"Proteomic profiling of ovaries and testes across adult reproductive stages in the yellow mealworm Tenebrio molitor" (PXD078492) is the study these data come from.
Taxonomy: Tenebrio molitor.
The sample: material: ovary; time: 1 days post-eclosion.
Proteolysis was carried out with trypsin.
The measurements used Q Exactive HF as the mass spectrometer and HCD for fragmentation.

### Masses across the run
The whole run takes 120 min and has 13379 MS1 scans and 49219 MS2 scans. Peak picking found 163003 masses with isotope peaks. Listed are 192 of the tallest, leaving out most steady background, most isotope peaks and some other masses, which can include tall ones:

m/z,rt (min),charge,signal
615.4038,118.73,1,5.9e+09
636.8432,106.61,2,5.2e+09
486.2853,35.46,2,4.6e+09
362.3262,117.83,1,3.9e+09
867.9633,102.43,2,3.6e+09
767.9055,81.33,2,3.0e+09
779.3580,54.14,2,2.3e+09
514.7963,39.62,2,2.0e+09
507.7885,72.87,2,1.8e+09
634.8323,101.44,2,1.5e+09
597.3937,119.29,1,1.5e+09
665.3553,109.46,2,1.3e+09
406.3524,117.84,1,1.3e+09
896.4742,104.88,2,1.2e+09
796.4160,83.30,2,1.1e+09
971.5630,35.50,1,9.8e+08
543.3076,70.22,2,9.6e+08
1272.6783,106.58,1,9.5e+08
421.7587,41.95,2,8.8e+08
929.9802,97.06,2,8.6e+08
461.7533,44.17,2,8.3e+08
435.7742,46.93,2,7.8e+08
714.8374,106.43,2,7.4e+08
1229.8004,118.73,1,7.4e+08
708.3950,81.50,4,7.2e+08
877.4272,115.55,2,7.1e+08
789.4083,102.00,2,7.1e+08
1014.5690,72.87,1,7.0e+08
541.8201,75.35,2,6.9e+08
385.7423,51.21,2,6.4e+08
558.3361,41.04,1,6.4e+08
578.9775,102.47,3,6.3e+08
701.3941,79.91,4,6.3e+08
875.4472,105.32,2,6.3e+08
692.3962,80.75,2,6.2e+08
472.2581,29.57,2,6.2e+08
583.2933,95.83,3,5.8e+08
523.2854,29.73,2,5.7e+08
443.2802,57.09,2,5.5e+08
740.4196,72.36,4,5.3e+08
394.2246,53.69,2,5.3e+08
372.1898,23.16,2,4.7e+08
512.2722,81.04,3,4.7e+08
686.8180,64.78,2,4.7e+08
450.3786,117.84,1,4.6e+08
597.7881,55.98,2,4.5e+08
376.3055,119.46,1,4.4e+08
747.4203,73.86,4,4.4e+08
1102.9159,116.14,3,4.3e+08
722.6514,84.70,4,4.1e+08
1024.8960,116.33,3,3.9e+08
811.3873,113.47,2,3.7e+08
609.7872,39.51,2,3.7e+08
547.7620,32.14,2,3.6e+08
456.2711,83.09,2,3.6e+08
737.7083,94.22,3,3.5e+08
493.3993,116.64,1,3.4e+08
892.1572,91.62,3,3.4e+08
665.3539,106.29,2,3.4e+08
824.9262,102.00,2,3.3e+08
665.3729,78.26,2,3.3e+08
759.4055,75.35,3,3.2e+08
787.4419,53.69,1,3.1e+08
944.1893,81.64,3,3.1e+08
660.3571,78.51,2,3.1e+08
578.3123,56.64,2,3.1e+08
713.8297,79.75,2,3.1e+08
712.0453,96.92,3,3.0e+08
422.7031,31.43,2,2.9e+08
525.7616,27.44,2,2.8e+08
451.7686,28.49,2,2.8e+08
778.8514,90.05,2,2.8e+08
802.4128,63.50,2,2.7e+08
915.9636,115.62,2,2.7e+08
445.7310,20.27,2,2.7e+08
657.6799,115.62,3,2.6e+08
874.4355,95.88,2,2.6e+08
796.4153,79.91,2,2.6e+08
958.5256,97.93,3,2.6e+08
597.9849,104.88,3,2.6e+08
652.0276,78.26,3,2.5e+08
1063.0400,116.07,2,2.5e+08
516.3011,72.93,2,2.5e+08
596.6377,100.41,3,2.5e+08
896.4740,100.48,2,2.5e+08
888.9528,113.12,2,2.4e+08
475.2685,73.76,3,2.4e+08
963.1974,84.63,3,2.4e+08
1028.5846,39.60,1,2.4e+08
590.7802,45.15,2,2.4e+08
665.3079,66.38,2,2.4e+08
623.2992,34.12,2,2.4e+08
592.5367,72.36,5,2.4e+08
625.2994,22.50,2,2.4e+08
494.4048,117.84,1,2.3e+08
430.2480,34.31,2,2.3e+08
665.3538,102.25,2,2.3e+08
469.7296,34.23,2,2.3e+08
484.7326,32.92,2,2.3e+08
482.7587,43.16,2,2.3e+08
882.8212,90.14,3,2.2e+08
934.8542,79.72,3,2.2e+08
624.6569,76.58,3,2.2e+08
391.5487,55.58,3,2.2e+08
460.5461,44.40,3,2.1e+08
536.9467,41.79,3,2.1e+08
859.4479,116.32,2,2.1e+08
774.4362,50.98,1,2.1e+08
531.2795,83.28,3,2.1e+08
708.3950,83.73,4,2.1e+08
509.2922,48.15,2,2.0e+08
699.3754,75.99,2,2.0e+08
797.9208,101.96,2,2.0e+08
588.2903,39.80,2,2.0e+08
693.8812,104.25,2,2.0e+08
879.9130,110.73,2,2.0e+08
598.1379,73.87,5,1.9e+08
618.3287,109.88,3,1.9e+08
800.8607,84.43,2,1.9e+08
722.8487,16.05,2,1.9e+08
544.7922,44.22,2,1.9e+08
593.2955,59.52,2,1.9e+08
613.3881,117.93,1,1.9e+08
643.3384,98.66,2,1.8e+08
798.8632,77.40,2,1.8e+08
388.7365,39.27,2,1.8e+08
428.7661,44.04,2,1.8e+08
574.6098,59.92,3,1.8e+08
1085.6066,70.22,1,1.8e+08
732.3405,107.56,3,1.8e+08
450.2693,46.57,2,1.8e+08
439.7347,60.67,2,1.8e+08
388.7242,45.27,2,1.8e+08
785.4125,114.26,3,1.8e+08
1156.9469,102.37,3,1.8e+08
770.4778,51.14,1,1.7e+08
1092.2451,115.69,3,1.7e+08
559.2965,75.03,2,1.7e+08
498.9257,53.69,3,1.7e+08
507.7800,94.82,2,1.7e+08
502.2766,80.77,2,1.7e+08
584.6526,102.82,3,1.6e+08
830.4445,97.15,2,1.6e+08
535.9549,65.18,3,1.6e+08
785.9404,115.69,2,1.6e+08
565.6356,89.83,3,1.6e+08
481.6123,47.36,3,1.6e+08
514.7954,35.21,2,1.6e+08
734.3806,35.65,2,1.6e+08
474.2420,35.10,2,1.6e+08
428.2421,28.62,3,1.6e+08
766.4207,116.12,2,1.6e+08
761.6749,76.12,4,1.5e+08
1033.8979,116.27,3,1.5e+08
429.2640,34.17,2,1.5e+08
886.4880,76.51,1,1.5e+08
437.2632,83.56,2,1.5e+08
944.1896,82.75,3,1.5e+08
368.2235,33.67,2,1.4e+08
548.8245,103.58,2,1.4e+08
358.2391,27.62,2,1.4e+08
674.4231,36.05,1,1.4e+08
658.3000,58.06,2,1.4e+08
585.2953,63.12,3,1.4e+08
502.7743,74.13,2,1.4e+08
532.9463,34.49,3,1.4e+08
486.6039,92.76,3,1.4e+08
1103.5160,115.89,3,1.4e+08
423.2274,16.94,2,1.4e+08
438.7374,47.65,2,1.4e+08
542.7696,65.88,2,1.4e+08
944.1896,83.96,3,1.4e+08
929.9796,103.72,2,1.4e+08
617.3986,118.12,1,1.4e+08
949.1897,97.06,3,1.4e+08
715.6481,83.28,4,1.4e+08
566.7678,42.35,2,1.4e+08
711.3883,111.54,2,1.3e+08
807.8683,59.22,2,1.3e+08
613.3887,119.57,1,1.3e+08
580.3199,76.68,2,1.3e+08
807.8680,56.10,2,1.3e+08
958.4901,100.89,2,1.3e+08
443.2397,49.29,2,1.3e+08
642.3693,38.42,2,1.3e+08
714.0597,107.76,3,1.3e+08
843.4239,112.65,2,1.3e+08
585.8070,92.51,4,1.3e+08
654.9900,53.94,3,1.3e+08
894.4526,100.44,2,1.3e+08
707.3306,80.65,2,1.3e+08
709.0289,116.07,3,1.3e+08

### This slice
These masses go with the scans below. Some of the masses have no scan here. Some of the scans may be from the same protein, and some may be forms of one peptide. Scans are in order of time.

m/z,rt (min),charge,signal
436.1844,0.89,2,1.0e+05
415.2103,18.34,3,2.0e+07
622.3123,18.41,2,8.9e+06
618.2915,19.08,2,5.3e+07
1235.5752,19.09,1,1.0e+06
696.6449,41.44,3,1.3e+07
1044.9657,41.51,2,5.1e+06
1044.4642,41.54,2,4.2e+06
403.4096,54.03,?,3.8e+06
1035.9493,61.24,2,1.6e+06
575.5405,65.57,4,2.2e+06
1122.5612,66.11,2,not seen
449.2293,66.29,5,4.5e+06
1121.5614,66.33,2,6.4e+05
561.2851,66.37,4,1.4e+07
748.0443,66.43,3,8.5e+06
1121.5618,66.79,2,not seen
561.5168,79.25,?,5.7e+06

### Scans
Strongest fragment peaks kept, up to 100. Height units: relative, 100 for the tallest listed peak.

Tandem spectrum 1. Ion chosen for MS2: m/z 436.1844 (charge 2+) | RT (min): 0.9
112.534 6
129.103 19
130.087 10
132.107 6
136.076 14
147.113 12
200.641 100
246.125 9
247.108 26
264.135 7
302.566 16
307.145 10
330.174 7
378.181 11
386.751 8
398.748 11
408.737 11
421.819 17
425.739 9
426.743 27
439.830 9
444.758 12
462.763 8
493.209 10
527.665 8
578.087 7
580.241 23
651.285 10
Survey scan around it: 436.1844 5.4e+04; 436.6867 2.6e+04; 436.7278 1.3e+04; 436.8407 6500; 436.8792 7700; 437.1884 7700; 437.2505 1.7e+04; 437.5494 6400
Explained peaks:
mz,ion
129.103,y(1)-H2O+
130.087,y(1)-NH3+
136.076,immonium Y
147.113,y(1)+
247.108,y(4)++
264.135,a(2)+
307.145,y(2)+
378.181,y(3)+
493.209,y(4)+
580.241,y(5)+
Possible identities:
1. QYSDAC[+57.0215]K | highly likely, 95%

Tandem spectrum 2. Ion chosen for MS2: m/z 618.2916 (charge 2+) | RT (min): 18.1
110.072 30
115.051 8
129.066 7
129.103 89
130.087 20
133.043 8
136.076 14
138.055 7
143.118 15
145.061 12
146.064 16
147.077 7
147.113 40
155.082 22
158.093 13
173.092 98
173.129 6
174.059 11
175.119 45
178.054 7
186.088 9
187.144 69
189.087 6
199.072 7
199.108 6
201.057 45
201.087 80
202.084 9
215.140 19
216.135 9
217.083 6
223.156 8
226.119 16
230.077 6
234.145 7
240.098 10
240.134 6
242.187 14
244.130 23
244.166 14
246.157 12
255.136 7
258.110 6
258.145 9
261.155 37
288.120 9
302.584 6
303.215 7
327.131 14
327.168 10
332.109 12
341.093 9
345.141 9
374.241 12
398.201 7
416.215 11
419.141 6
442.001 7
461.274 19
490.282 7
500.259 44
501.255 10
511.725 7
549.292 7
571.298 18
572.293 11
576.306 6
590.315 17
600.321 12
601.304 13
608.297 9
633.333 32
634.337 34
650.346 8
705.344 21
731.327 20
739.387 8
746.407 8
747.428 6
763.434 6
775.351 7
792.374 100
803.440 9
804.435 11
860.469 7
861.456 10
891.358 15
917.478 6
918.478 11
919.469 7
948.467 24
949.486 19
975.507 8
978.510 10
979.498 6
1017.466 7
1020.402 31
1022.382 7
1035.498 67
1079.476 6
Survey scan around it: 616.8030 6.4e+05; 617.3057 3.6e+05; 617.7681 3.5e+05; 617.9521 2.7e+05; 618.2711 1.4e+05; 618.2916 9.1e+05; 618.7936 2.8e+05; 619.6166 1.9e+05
Explained peaks:
mz,ion
129.103,y(1)-H2O+
130.087,y(1)-NH3+
147.113,y(1)+
173.092,a(2)+
201.087,b(2)+
244.130,y(2)-NH3+
261.155,y(2)+
288.120,b(3)+
327.131,b(4)-H2O+
332.109,internal SDE
345.141,b(4)+
374.241,y(3)+
419.141,internal SDES
461.274,y(4)+
590.315,y(5)+
705.344,y(6)+
775.351,y(7)-NH3+
792.374,y(7)+
948.467,y(9)+
1035.498,y(10)+
Possible identities:
1. AESGVSDESLNK | almost certain, 99%

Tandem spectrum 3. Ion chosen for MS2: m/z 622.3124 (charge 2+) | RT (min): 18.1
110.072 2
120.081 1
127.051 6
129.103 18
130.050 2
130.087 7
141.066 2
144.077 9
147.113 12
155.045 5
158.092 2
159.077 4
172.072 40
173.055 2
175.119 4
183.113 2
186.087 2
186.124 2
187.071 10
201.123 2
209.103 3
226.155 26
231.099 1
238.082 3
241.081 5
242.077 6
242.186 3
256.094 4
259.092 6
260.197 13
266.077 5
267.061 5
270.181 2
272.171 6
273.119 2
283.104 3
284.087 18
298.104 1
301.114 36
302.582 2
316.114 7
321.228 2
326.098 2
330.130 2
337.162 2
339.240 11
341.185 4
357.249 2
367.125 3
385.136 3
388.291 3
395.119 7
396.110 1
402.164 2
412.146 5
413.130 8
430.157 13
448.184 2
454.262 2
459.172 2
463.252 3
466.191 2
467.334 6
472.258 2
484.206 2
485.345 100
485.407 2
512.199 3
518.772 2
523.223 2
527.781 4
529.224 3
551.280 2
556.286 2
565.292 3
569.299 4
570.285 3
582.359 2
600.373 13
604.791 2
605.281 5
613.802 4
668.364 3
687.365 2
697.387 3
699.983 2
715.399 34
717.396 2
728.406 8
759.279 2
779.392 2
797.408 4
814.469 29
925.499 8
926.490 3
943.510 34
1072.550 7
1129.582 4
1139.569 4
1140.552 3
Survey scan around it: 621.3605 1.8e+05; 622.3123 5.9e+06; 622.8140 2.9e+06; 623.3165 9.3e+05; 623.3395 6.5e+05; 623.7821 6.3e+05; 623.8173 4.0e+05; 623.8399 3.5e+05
Explained peaks:
mz,ion
129.103,y(1)-H2O+
130.087,y(1)-NH3+
144.077,a(2)+
147.113,y(1)+
155.045,b(2)-NH3+
159.077,internal GE-CO
172.072,b(2)+
187.071,internal GE
226.155,internal PK
231.099,internal EE-CO
241.081,internal EE-H2O
242.186,y(2)-H2O+
259.092,internal EE
260.197,y(2)+
273.119,a(3)+
283.104,b(3)-H2O+
284.087,b(3)-NH3+
298.104,internal GEE-H2O
301.114,b(3)+
316.114,internal GEE
330.130,internal VDD
339.240,internal PKL
341.185,internal DPK
388.291,y(3)+
402.164,a(4)+
412.146,b(4)-H2O+
413.130,b(4)-NH3+
430.157,b(4)+
459.172,internal EVDD
463.252,y(8)-H2O++
467.334,y(4)-H2O+
472.258,y(8)++
484.206,b(9)-NH3++
485.345,y(4)+
512.199,b(5)-NH3+
529.224,b(5)+
556.286,y(10)-H2O++
565.292,y(10)++
582.359,y(5)-H2O+
600.373,y(5)+
613.802,precursor-NH3++
697.387,y(6)-H2O+
715.399,y(6)+
759.279,b(7)+
814.469,y(7)+
925.499,y(8)-H2O+
926.490,y(8)-NH3+
943.510,y(8)+
1072.550,y(9)+
1129.582,y(10)+
Possible identities:
1. NGEEVDDPKLK | almost certain, 99%

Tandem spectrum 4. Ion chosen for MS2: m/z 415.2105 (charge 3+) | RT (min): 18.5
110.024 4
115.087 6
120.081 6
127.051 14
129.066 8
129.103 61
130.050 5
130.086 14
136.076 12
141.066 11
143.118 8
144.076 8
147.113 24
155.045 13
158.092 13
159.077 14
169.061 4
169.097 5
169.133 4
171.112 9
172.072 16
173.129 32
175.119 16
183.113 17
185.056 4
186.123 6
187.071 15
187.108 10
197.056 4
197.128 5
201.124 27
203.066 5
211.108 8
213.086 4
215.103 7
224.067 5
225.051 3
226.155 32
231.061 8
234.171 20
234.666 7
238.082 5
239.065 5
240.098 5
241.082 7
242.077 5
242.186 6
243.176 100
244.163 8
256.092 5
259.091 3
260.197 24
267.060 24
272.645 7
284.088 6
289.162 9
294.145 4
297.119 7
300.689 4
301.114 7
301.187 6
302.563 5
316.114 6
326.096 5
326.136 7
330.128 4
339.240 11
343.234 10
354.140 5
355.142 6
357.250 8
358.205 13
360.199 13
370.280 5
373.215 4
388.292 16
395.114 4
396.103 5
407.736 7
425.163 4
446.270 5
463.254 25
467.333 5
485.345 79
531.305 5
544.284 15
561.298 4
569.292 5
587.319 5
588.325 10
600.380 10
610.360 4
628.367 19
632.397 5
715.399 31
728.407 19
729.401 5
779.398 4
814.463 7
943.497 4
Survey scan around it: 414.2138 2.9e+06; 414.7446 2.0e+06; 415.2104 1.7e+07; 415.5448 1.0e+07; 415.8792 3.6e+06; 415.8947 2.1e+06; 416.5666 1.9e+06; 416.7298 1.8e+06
Same neutral mass as scan 3, in a different charge state and at about the same time. Shared peaks include that scan's b(2)+, b(3)+, y(1)+, y(2)+, y(3)+, y(4)+, y(6)+ and y(7)+.
Explained peaks:
mz,ion
129.103,y(1)-H2O+
130.086,y(1)-NH3+
144.076,a(2)+
147.113,y(1)+
155.045,b(2)-NH3+
172.072,b(2)+
234.666,y(4)-NH3++
242.186,y(2)-H2O+
243.176,y(4)++
260.197,y(2)+
284.088,b(3)-NH3+
300.689,y(5)++
301.114,b(3)+
316.114,internal GEE
330.128,internal VDD
339.240,internal PKL
358.205,y(6)++
370.280,y(3)-H2O+
388.292,y(3)+
407.736,y(7)++
463.254,y(8)-H2O++
467.333,y(4)-H2O+
485.345,y(4)+
715.399,y(6)+
814.463,y(7)+
Possible identities:
1. NGEEVDDPKLK | almost certain, 99%

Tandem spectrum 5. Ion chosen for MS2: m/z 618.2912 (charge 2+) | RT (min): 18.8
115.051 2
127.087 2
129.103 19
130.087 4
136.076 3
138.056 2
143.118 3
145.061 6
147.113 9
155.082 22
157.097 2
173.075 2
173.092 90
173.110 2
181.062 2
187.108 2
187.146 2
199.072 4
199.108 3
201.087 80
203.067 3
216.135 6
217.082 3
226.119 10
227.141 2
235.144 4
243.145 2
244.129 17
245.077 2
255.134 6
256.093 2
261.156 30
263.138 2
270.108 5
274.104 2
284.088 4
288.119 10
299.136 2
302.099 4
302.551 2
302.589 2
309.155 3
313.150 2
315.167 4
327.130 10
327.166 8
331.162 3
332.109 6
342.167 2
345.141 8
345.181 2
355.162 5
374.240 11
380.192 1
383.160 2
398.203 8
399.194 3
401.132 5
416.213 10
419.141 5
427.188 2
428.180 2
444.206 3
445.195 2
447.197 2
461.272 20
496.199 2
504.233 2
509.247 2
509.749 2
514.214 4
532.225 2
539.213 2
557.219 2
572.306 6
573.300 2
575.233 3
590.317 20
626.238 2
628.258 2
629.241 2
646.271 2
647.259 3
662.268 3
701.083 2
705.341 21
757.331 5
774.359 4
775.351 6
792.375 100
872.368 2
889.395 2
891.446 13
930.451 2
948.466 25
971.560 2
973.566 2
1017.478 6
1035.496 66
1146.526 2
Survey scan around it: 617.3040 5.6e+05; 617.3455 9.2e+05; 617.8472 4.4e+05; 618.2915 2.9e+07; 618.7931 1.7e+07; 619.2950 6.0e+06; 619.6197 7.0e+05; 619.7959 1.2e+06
The same precursor as scan 2. The peaks in common include that scan's y(2)+, y(3)+, y(4)+, y(5)+, y(6)+, y(7)+, y(9)+ and y(10)+.
Explained peaks:
mz,ion
129.103,y(1)-H2O+
130.087,y(1)-NH3+
145.061,internal SG
147.113,y(1)+
157.097,internal GV
173.092,a(2)+
187.108,internal VS
199.072,internal ES-H2O
201.087,b(2)+
203.067,internal SD
217.082,internal ES
243.145,y(2)-H2O+
244.129,y(2)-NH3+
245.077,internal DE
256.093,internal ESG-H2O
261.156,y(2)+
270.108,b(3)-H2O+
274.104,internal ESG
288.119,b(3)+
315.167,internal SLN
327.130,b(4)-H2O+
331.162,internal SGVS
332.109,internal SDE
345.141,b(4)+
374.240,y(3)+
416.213,a(5)+
419.141,internal SDES
444.206,b(5)+
445.195,internal DESL
461.272,y(4)+
509.247,y(10)-H2O++
509.749,y(10)-H2O++ iso1
572.306,y(5)-H2O+
590.317,y(5)+
628.258,b(7)-H2O+
646.271,b(7)+
705.341,y(6)+
774.359,y(7)-H2O+
775.351,y(7)-NH3+
792.375,y(7)+
891.446,y(8)+
930.451,y(9)-H2O+
948.466,y(9)+
1017.478,y(10)-H2O+
1035.496,y(10)+
1146.526,y(11)-H2O+
Possible identities:
1. AESGVSDESLNK | almost certain, 99%

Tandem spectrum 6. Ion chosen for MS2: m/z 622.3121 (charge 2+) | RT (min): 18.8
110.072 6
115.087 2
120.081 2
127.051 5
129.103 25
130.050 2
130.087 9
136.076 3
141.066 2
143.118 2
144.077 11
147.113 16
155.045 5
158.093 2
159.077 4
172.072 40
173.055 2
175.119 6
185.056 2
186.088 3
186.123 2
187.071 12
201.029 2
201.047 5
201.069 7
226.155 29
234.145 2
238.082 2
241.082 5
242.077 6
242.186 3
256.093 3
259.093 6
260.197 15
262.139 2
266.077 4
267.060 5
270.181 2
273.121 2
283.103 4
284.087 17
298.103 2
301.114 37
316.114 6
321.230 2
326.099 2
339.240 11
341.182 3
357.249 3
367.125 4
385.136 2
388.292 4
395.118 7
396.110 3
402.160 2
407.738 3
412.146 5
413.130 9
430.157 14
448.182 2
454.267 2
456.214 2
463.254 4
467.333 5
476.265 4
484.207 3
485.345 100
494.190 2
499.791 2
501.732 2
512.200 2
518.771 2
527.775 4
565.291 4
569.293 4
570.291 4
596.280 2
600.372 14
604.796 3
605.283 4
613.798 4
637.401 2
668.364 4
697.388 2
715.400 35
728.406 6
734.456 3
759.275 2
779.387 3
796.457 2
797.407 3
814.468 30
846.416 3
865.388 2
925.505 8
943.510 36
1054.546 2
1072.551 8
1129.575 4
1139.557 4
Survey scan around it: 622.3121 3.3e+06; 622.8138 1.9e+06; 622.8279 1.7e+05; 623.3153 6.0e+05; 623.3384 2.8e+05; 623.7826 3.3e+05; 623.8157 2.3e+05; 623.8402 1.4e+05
Same neutral mass as scan 4, at another charge and at about the same time. Shared peaks include that scan's b(3)+, y(1)+, y(2)+, y(3)+, y(4)+, y(6)+, y(7)+ and y(7)++.
Explained peaks:
mz,ion
129.103,y(1)-H2O+
130.087,y(1)-NH3+
144.077,a(2)+
147.113,y(1)+
155.045,b(2)-NH3+
159.077,internal GE-CO
172.072,b(2)+
187.071,internal GE
226.155,internal PK
241.082,internal EE-H2O
242.186,y(2)-H2O+
259.093,internal EE
260.197,y(2)+
273.121,a(3)+
283.103,b(3)-H2O+
284.087,b(3)-NH3+
298.103,internal GEE-H2O
301.114,b(3)+
316.114,internal GEE
339.240,internal PKL
341.182,internal DPK
388.292,y(3)+
402.160,a(4)+
407.738,y(7)++
412.146,b(4)-H2O+
413.130,b(4)-NH3+
430.157,b(4)+
454.267,internal DPKL
463.254,y(8)-H2O++
467.333,y(4)-H2O+
484.207,b(9)-NH3++
485.345,y(4)+
512.200,b(5)-NH3+
527.775,y(9)-H2O++
565.291,y(10)++
600.372,y(5)+
613.798,precursor-NH3++
697.388,y(6)-H2O+
715.400,y(6)+
759.275,b(7)+
796.457,y(7)-H2O+
814.468,y(7)+
925.505,y(8)-H2O+
943.510,y(8)+
1054.546,y(9)-H2O+
1072.551,y(9)+
1129.575,y(10)+
Possible identities:
1. NGEEVDDPKLK | almost certain, 99%

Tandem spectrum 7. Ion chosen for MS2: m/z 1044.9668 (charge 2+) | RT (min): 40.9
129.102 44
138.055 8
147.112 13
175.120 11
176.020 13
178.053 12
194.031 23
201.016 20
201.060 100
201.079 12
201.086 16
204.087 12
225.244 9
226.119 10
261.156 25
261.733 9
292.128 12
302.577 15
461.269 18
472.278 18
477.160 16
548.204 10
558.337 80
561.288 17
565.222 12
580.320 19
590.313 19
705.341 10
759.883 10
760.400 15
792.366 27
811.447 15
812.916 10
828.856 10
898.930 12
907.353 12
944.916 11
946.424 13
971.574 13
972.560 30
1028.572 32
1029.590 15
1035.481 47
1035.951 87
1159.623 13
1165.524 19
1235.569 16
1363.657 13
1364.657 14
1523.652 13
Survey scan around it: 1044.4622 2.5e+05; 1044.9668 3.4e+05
Explained peaks:
mz,ion
129.102,y(1)-H2O+
147.112,y(1)+
261.156,y(2)+
292.128,b(2)+
461.269,y(4)+
477.160,b(4)-NH3+
548.204,b(5)-NH3+
565.222,b(5)+
590.313,y(5)+
705.341,y(6)+
792.366,y(7)+
907.353,b(8)-NH3+
1035.481,y(10)+
1035.951,precursor-NH3++
1235.569,y(12)+
1363.657,y(13)+
1364.657,y(13)+ iso1
Possible identities:
1. QYSDAC[+57.0215]KAESGVSDESLNK via the M+1 peak | almost certain, 99%

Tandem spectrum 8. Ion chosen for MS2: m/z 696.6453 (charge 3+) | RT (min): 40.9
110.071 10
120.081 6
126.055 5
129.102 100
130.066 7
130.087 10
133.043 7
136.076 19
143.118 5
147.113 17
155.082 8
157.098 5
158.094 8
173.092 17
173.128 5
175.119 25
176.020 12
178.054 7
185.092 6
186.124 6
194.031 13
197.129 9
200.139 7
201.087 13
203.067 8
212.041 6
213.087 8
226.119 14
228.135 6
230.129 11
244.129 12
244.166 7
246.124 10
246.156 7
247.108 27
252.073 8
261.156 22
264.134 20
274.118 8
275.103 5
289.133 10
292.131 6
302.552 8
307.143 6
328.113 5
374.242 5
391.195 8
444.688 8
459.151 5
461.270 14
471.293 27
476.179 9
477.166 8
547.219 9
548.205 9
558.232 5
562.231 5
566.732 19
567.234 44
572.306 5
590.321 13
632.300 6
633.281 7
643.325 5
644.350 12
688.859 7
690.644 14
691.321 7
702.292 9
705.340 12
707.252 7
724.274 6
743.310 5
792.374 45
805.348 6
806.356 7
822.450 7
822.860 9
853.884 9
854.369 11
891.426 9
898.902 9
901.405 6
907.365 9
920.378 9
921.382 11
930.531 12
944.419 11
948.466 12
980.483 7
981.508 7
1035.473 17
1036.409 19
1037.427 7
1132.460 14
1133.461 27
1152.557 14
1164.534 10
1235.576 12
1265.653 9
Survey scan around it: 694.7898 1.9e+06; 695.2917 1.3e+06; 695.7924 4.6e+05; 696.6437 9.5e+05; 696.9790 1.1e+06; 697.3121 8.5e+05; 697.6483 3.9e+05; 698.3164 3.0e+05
Against scan 2, the neutral mass is about 852.35 Da heavier. The peaks in common include scan 2's y(1)+, y(2)+, y(3)+, y(4)+, y(5)+, y(6)+, y(7)+ and y(9)+.
Explained peaks:
mz,ion
129.102,y(1)-H2O+
130.087,y(1)-NH3+
133.043,immonium C(cam)
136.076,immonium Y
147.113,y(1)+
244.129,y(2)-NH3+
261.156,y(2)+
264.134,a(2)+
274.118,b(2)-H2O+
275.103,b(2)-NH3+
292.131,b(2)+
374.242,y(3)+
461.270,y(4)+
476.179,b(4)-H2O+
477.166,b(4)-NH3+
547.219,b(5)-H2O+
548.205,b(5)-NH3+
562.231,b(10)-NH3++
572.306,y(5)-H2O+
590.321,y(5)+
690.644,precursor-H2O+++
705.340,y(6)+
707.252,b(6)-H2O+
792.374,y(7)+
898.902,y(17)++
907.365,b(8)-NH3+
948.466,y(9)+
1036.409,b(9)-NH3+
1164.534,y(11)+
1235.576,y(12)+
Possible identities:
1. QYSDAC[+57.0215]KAESGVSDESLNK | almost certain, 99%

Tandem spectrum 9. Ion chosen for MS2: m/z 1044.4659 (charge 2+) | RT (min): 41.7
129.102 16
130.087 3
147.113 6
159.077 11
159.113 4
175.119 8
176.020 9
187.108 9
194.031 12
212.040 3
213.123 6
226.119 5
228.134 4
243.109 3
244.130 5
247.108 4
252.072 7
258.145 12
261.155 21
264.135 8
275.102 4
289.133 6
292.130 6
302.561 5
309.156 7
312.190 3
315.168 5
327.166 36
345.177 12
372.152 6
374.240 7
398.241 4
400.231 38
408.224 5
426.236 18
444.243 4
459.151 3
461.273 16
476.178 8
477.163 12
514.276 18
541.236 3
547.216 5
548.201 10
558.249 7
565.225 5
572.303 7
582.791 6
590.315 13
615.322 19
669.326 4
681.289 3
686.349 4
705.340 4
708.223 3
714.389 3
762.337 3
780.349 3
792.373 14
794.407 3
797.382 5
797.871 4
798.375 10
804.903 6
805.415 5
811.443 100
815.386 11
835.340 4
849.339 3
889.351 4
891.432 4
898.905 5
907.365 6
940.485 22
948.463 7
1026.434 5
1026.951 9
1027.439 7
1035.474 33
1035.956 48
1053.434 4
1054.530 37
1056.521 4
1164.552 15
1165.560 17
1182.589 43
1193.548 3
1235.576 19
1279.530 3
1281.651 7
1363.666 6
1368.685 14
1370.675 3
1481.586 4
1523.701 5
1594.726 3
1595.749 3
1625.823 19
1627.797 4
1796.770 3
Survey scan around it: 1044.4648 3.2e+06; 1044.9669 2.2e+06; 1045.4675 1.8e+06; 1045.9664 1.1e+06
Same neutral mass as scan 8, at another charge. The peaks in common include scan 8's y(4)+, y(5)+, y(6)+, y(7)+, y(9)+, y(11)+, y(12)+ and y(17)++.
Explained peaks:
mz,ion
129.102,y(1)-H2O+
130.087,y(1)-NH3+
147.113,y(1)+
244.130,y(2)-NH3+
261.155,y(2)+
264.135,a(2)+
275.102,b(2)-NH3+
292.130,b(2)+
315.168,internal SLN
374.240,y(3)+
444.243,y(4)-NH3+
461.273,y(4)+
476.178,b(4)-H2O+
477.163,b(4)-NH3+
547.216,b(5)-H2O+
548.201,b(5)-NH3+
565.225,b(5)+
572.303,y(5)-H2O+
590.315,y(5)+
705.340,y(6)+
708.223,b(6)-NH3+
792.373,y(7)+
797.871,y(15)++
835.340,b(7)-H2O+
849.339,b(16)-NH3++
891.432,y(8)+
898.905,y(17)++
907.365,b(8)-NH3+
948.463,y(9)+
1035.956,precursor-NH3++
1053.434,b(9)+
1164.552,y(11)+
1165.560,y(11)+ iso1
1235.576,y(12)+
1279.530,b(12)-NH3+
1363.666,y(13)+
1481.586,b(14)-NH3+
1523.701,y(14)+
1594.726,y(15)+
Possible identities:
1. QYSDAC[+57.0215]KAESGVSDESLNK | almost certain, 99%

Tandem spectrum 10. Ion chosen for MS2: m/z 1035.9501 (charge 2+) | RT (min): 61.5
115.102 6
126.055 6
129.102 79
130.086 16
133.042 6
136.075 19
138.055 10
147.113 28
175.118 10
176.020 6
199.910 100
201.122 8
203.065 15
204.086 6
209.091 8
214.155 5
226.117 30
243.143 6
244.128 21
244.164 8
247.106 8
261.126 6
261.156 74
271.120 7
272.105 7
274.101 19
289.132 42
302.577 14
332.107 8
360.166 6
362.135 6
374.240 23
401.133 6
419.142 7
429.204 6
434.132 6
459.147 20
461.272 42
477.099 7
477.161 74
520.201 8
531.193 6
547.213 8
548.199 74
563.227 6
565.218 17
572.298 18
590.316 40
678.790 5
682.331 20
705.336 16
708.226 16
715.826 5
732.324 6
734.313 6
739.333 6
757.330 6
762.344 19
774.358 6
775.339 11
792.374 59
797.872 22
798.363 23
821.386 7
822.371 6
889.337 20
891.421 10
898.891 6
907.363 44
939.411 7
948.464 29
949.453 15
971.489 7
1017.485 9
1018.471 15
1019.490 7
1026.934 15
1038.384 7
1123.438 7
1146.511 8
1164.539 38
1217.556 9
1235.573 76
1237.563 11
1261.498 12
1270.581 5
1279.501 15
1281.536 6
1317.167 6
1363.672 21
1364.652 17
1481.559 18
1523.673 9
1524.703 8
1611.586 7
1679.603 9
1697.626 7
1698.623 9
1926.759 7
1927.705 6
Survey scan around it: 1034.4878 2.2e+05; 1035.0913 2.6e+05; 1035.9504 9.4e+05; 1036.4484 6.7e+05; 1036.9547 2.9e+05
Relative to scan 8, the neutral mass is about 17.03 Da lighter. Shared peaks include scan 8's y(3)+, y(4)+, y(5)+, y(6)+, y(7)+, y(9)+, y(11)+ and y(12)+.
Explained peaks:
mz,ion
129.102,y(1)-H2O+
130.086,y(1)-NH3+
133.042,immonium C(cam)
136.075,immonium Y
147.113,y(1)+
201.122,internal SL
203.065,internal SD
243.143,y(2)-H2O+
244.128,y(2)-NH3+
247.106,a(2)+
261.156,y(2)+
274.101,internal SDA
289.132,internal C[+57.0215]K
332.107,internal SDE
362.135,b(3)+
374.240,y(3)+
419.142,internal SDES
434.132,internal SDAC[+57.0215]
459.147,b(4)-H2O+
461.272,y(4)+
477.161,b(4)+
520.201,a(5)+
548.199,b(5)+
572.298,y(5)-H2O+
590.316,y(5)+
682.331,y(13)++
705.336,y(6)+
708.226,b(6)+
774.358,y(7)-H2O+
775.339,y(7)-NH3+
792.374,y(7)+
797.872,y(15)++
907.363,b(8)+
948.464,y(9)+
1017.485,y(10)-H2O+
1018.471,y(10)-NH3+
1026.934,precursor-H2O++
1123.438,b(10)+
1164.539,y(11)+
1217.556,y(12)-H2O+
1235.573,y(12)+
1363.672,y(13)+
Possible identities:
1. [-17.0265]-QYSDAC[+57.0215]KAESGVSDESLNK | almost certain, 99%

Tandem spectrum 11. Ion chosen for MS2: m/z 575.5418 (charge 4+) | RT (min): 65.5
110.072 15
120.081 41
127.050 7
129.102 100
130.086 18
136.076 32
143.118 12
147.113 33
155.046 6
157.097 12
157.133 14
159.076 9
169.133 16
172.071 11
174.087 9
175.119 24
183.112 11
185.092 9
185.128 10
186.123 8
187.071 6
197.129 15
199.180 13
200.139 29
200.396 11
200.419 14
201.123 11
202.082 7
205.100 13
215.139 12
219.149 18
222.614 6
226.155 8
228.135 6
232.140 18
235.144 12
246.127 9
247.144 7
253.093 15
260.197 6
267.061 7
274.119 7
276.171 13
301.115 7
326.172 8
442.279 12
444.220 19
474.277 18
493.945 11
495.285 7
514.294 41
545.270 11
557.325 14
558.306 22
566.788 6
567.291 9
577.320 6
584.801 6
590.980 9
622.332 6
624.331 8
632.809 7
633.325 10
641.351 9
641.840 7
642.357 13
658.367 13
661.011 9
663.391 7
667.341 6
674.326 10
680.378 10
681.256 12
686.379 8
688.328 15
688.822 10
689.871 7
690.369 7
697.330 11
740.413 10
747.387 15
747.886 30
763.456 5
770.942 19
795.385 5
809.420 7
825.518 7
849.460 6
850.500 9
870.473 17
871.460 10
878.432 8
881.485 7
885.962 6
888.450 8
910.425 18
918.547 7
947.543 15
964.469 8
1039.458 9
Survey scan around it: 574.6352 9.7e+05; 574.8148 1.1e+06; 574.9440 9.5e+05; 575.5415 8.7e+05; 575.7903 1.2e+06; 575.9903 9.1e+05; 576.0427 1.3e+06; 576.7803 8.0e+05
Explained peaks:
mz,ion
110.072,immonium H
120.081,immonium F
129.102,y(1)-H2O+
130.086,y(1)-NH3+
147.113,y(1)+
155.046,b(2)-NH3+
172.071,b(2)+
260.197,y(2)+
301.115,b(3)+
514.294,y(12)+++
590.980,y(14)+++
658.367,y(10)++
680.378,y(5)+
770.942,y(12)++
885.962,y(14)++
Possible identities:
1. NGEEVDDPKLKEH[+57.0215]AFC[+57.0215]ILK | less likely, 25%
2. NGEEVDDPKLKE[+57.0215]HAFC[+57.0215]ILK | less likely, 10%
The doubt is over which residue is modified.

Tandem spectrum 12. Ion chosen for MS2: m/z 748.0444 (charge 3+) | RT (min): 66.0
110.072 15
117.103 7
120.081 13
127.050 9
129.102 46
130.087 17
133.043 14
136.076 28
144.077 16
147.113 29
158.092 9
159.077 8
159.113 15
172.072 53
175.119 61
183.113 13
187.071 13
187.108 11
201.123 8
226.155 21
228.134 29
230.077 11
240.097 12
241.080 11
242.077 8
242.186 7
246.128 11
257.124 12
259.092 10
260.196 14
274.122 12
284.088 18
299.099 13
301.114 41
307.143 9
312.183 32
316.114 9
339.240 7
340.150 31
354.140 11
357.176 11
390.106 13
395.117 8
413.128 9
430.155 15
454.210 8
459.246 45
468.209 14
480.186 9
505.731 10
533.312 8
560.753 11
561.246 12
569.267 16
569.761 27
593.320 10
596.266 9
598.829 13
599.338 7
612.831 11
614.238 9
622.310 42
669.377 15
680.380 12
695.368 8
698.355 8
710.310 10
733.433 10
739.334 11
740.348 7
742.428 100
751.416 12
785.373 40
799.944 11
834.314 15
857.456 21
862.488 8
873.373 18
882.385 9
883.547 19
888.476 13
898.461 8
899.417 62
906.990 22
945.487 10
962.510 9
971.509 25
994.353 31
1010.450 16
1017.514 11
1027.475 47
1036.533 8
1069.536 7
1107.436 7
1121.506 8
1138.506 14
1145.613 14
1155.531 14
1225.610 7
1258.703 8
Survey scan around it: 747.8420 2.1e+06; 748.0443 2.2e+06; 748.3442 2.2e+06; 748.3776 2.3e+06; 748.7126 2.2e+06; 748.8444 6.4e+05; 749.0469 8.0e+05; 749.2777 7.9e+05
Relative to scan 3, the neutral mass is about 998.50 Da heavier. Recurring here: scan 3's b(2)+, b(3)+, b(4)+, y(1)+ and y(2)+. Shifted by that mass, divided by the ion's charge: scan 3's y(8)++ to 971.509 (y(16)++ here).
Explained peaks:
mz,ion
110.072,immonium H
120.081,immonium F
129.102,y(1)-H2O+
130.087,y(1)-NH3+
133.043,immonium C(cam)
144.077,a(2)+
147.113,y(1)+
172.072,b(2)+
242.186,y(2)-H2O+
260.196,y(2)+
284.088,b(3)-NH3+
301.114,b(3)+
316.114,internal GEE
339.240,internal PKL
413.128,b(4)-NH3+
430.155,b(4)+
533.312,y(4)+
680.380,y(5)+
733.433,internal PKLKEH
742.428,y(12)++
751.416,y(6)+
799.944,y(13)++
857.456,y(14)++
888.476,y(7)+
898.461,y(15)-NH3++
906.990,y(15)++
962.510,y(16)-H2O++
971.509,y(16)++
1017.514,y(8)+
1145.613,y(9)+
1225.610,b(11)+
1258.703,y(10)+
Possible identities:
1. NGEEVDDPKLKEHAFC[+57.0215]ILK | almost certain, 99%

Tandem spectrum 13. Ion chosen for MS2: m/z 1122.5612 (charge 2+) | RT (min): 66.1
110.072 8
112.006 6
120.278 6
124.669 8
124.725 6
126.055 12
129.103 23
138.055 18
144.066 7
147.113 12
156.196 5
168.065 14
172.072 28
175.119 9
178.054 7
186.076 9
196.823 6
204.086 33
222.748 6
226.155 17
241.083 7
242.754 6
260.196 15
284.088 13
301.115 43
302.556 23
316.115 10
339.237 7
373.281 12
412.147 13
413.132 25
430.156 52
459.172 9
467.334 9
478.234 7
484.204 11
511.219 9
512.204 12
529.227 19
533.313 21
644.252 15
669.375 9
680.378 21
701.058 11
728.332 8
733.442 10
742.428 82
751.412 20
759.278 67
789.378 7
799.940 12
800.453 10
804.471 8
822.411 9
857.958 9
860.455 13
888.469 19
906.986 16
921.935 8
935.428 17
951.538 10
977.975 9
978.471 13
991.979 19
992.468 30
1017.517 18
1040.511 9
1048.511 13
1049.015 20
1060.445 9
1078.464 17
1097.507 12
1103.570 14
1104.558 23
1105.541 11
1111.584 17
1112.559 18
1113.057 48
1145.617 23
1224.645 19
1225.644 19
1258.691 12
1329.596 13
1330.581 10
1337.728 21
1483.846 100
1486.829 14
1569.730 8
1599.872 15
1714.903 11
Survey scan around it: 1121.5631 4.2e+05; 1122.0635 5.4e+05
Explained peaks:
mz,ion
110.072,immonium H
129.103,y(1)-H2O+
147.113,y(1)+
172.072,b(2)+
226.155,internal PK
260.196,y(2)+
284.088,b(3)-NH3+
301.115,b(3)+
316.115,internal GEE
339.237,internal PKL
373.281,y(3)+
412.147,b(4)-H2O+
413.132,b(4)-NH3+
430.156,b(4)+
459.172,internal EVDD
467.334,internal PKLK
484.204,b(9)-NH3++
511.219,b(5)-H2O+
512.204,b(5)-NH3+
529.227,b(5)+
533.313,y(4)+
644.252,b(6)+
680.378,y(5)+
742.428,y(12)++
751.412,y(6)+
759.278,b(7)+
799.940,y(13)++
888.469,y(7)+
906.986,y(15)++
935.428,b(16)++
991.979,b(17)++
1017.517,y(8)+
1048.511,b(18)++
1049.015,b(18)++ iso1
1097.507,b(10)+
1112.559,precursor-H2O++
1113.057,precursor-NH3++
1145.617,y(9)+
1258.691,y(10)+
1483.846,y(12)+
Possible identities:
1. NGEEVDDPKLKEHAFC[+57.0215]ILK via the M+2 peak | almost certain, 99%

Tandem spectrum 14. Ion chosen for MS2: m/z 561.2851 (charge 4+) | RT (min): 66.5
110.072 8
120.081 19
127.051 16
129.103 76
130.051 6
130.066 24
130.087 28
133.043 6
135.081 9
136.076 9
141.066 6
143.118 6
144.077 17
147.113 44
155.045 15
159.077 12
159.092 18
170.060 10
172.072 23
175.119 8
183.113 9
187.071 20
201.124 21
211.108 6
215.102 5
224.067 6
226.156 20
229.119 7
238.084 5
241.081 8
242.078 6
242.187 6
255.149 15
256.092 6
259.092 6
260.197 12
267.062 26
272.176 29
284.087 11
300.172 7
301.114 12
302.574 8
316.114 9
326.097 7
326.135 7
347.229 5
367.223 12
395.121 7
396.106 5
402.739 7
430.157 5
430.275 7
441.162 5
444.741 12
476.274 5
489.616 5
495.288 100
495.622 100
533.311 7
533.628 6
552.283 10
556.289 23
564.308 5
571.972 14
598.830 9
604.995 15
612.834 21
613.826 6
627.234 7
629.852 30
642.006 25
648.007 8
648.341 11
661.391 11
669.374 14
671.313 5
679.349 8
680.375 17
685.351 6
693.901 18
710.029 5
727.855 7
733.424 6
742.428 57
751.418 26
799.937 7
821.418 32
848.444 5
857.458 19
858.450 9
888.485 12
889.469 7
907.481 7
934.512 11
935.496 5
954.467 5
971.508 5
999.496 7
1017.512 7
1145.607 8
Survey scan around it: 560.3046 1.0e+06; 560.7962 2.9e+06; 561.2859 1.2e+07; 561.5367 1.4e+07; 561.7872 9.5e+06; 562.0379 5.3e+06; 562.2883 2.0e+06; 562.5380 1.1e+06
The same neutral mass as scan 12, at another charge. Recurring here: that scan's y(6)+, y(7)+, y(8)+, y(9)+, y(12)++, y(13)++, y(14)++ and y(16)++.
Explained peaks:
mz,ion
110.072,immonium H
120.081,immonium F
129.103,y(1)-H2O+
130.087,y(1)-NH3+
133.043,immonium C(cam)
144.077,a(2)+
147.113,y(1)+
155.045,b(2)-NH3+
159.077,internal GE-CO
172.072,b(2)+
187.071,internal GE
201.124,internal EV-CO
211.108,internal EV-H2O
215.102,internal VD
226.156,internal PK
229.119,internal EV
241.081,internal EE-H2O
242.187,y(2)-H2O+
259.092,internal EE
260.197,y(2)+
284.087,b(3)-NH3+
301.114,b(3)+
316.114,internal GEE
430.157,b(4)+
444.741,y(7)++
495.288,y(12)+++
495.622,y(12)+++ iso1
533.311,y(4)+
533.628,y(13)+++
564.308,y(9)-H2O++
571.972,y(14)+++
604.995,y(15)+++
629.852,y(10)++
648.007,y(16)+++
648.341,y(16)+++ iso1
680.375,y(5)+
693.901,y(11)++
710.029,y(18)+++
733.424,y(12)-H2O++
742.428,y(12)++
751.418,y(6)+
799.937,y(13)++
848.444,y(14)-H2O++
857.458,y(14)++
888.485,y(7)+
971.508,y(16)++
1017.512,y(8)+
1145.607,y(9)+
Possible identities:
1. NGEEVDDPKLKEHAFC[+57.0215]ILK | almost certain, 99%

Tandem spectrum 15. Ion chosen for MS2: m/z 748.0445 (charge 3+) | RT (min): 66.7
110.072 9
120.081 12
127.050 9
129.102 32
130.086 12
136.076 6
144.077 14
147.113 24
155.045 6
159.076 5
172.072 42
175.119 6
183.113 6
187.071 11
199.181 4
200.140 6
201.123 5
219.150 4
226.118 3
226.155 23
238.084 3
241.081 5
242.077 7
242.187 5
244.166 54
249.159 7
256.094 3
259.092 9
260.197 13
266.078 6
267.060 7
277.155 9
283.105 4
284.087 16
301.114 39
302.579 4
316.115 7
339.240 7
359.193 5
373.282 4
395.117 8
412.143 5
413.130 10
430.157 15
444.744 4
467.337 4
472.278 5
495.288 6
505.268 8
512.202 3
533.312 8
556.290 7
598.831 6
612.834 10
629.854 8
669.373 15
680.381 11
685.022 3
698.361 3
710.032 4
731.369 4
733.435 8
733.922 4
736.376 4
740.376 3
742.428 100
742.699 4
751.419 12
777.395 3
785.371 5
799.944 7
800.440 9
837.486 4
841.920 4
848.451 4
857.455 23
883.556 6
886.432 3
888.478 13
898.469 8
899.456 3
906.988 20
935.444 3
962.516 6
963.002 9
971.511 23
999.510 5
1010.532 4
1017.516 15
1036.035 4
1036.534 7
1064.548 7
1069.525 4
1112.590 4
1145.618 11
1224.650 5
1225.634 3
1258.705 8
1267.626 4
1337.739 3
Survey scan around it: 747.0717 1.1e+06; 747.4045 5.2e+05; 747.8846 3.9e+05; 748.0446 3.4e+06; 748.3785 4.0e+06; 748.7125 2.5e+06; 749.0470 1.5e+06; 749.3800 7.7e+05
Same precursor as scan 12. Shared peaks include scan 12's y(8)+, y(9)+, y(10)+, y(12)++, y(13)++, y(14)++, y(15)++ and y(16)++.
Explained peaks:
mz,ion
110.072,immonium H
120.081,immonium F
129.102,y(1)-H2O+
130.086,y(1)-NH3+
144.077,a(2)+
147.113,y(1)+
155.045,b(2)-NH3+
159.076,internal GE-CO
172.072,b(2)+
187.071,internal GE
226.155,internal PK
241.081,internal EE-H2O
242.187,y(2)-H2O+
259.092,internal EE
260.197,y(2)+
283.105,b(3)-H2O+
284.087,b(3)-NH3+
301.114,b(3)+
316.115,internal GEE
339.240,internal PKL
373.282,y(3)+
412.143,b(4)-H2O+
413.130,b(4)-NH3+
430.157,b(4)+
444.744,y(7)++
467.337,internal PKLK
512.202,b(5)-NH3+
533.312,y(4)+
629.854,y(10)++
680.381,y(5)+
710.032,y(18)+++
733.435,internal PKLKEH
733.922,y(12)-NH3++
742.428,y(12)++
751.419,y(6)+
799.944,y(13)++
800.440,y(13)++ iso1
848.451,y(14)-H2O++
857.455,y(14)++
888.478,y(7)+
898.469,y(15)-NH3++
906.988,y(15)++
962.516,y(16)-H2O++
963.002,y(16)-NH3++
971.511,y(16)++
999.510,y(8)-H2O+
1017.516,y(8)+
1036.035,y(17)++
1036.534,y(17)++ iso1
1064.548,y(18)++
1145.618,y(9)+
1258.705,y(10)+
Possible identities:
1. NGEEVDDPKLKEHAFC[+57.0215]ILK | almost certain, 99%

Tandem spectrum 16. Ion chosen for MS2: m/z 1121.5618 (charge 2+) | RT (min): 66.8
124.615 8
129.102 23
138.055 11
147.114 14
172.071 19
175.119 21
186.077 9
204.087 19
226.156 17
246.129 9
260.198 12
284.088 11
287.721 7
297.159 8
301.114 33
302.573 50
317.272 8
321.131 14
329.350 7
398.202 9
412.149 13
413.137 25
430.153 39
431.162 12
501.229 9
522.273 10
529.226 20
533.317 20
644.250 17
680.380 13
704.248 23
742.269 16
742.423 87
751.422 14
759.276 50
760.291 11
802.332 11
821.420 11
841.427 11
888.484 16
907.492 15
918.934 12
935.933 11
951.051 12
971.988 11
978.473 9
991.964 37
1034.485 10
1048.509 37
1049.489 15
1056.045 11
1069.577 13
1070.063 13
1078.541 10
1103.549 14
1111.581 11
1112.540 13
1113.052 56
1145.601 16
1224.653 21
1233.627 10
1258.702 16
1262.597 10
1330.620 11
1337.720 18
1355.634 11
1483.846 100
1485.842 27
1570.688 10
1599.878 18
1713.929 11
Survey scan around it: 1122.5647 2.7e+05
The same neutral mass as scan 14, in a different charge state and at about the same time. Recurring here: that scan's y(1)+, y(2)+, y(4)+, y(5)+, y(6)+, y(7)+, y(9)+ and y(12)++.
Explained peaks:
mz,ion
129.102,y(1)-H2O+
147.114,y(1)+
172.071,b(2)+
226.156,internal PK
260.198,y(2)+
284.088,b(3)-NH3+
301.114,b(3)+
412.149,b(4)-H2O+
413.137,b(4)-NH3+
430.153,b(4)+
501.229,a(5)+
529.226,b(5)+
533.317,y(4)+
644.250,b(6)+
680.380,y(5)+
742.423,y(12)++
751.422,y(6)+
759.276,b(7)+
888.484,y(7)+
991.964,b(17)++
1048.509,b(18)++
1056.045,y(18)-NH3++
1112.540,precursor-H2O++
1113.052,precursor-NH3++
1145.601,y(9)+
1258.702,y(10)+
1483.846,y(12)+
1713.929,y(14)+
Possible identities:
1. NGEEVDDPKLKEHAFC[+57.0215]ILK | almost certain, 99%

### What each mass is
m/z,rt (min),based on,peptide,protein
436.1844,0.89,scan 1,QYSDAC[+57.0215]K,Uncharacterized protein (A0A8J6HYD4)
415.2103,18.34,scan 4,NGEEVDDPKLK,Uncharacterized protein (A0A8J6HYD4)
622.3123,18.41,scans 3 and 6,NGEEVDDPKLK,Uncharacterized protein (A0A8J6HYD4)
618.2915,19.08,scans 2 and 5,AESGVSDESLNK,Uncharacterized protein (A0A8J6HYD4)
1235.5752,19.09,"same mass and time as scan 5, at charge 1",AESGVSDESLNK,Uncharacterized protein (A0A8J6HYD4)
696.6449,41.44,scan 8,QYSDAC[+57.0215]KAESGVSDESLNK,Uncharacterized protein (A0A8J6HYD4)
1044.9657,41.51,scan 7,QYSDAC[+57.0215]KAESGVSDESLNK via the M+1 peak,Uncharacterized protein (A0A8J6HYD4)
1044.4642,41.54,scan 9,QYSDAC[+57.0215]KAESGVSDESLNK,Uncharacterized protein (A0A8J6HYD4)
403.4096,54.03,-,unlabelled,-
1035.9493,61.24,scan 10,[-17.0265]-QYSDAC[+57.0215]KAESGVSDESLNK,Uncharacterized protein (A0A8J6HYD4)
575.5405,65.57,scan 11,NGEEVDDPKLKEH[+57.0215]AFC[+57.0215]ILK (only a guess),"Uncharacterized protein (A0A8J6HYD4), if the peptide is right"
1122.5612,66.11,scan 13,NGEEVDDPKLKEHAFC[+57.0215]ILK via the M+2 peak,Uncharacterized protein (A0A8J6HYD4)
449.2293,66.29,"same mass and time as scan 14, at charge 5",NGEEVDDPKLKEHAFC[+57.0215]ILK,Uncharacterized protein (A0A8J6HYD4)
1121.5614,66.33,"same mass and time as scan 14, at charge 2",NGEEVDDPKLKEHAFC[+57.0215]ILK,Uncharacterized protein (A0A8J6HYD4)
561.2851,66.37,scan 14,NGEEVDDPKLKEHAFC[+57.0215]ILK,Uncharacterized protein (A0A8J6HYD4)
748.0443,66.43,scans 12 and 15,NGEEVDDPKLKEHAFC[+57.0215]ILK,Uncharacterized protein (A0A8J6HYD4)
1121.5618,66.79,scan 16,NGEEVDDPKLKEHAFC[+57.0215]ILK,Uncharacterized protein (A0A8J6HYD4)
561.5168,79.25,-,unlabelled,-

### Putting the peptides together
- Scans 1, 2, 3, 4, 5, 6, 7, 8, 9, 10, 12, 13, 14, 15 and 16: 5 peptides of Uncharacterized protein (GEV33_000299, A0A8J6HYD4). These scans cover residues 27-45 and 48-66 of its 126 residues. Scan 11 may belong here too.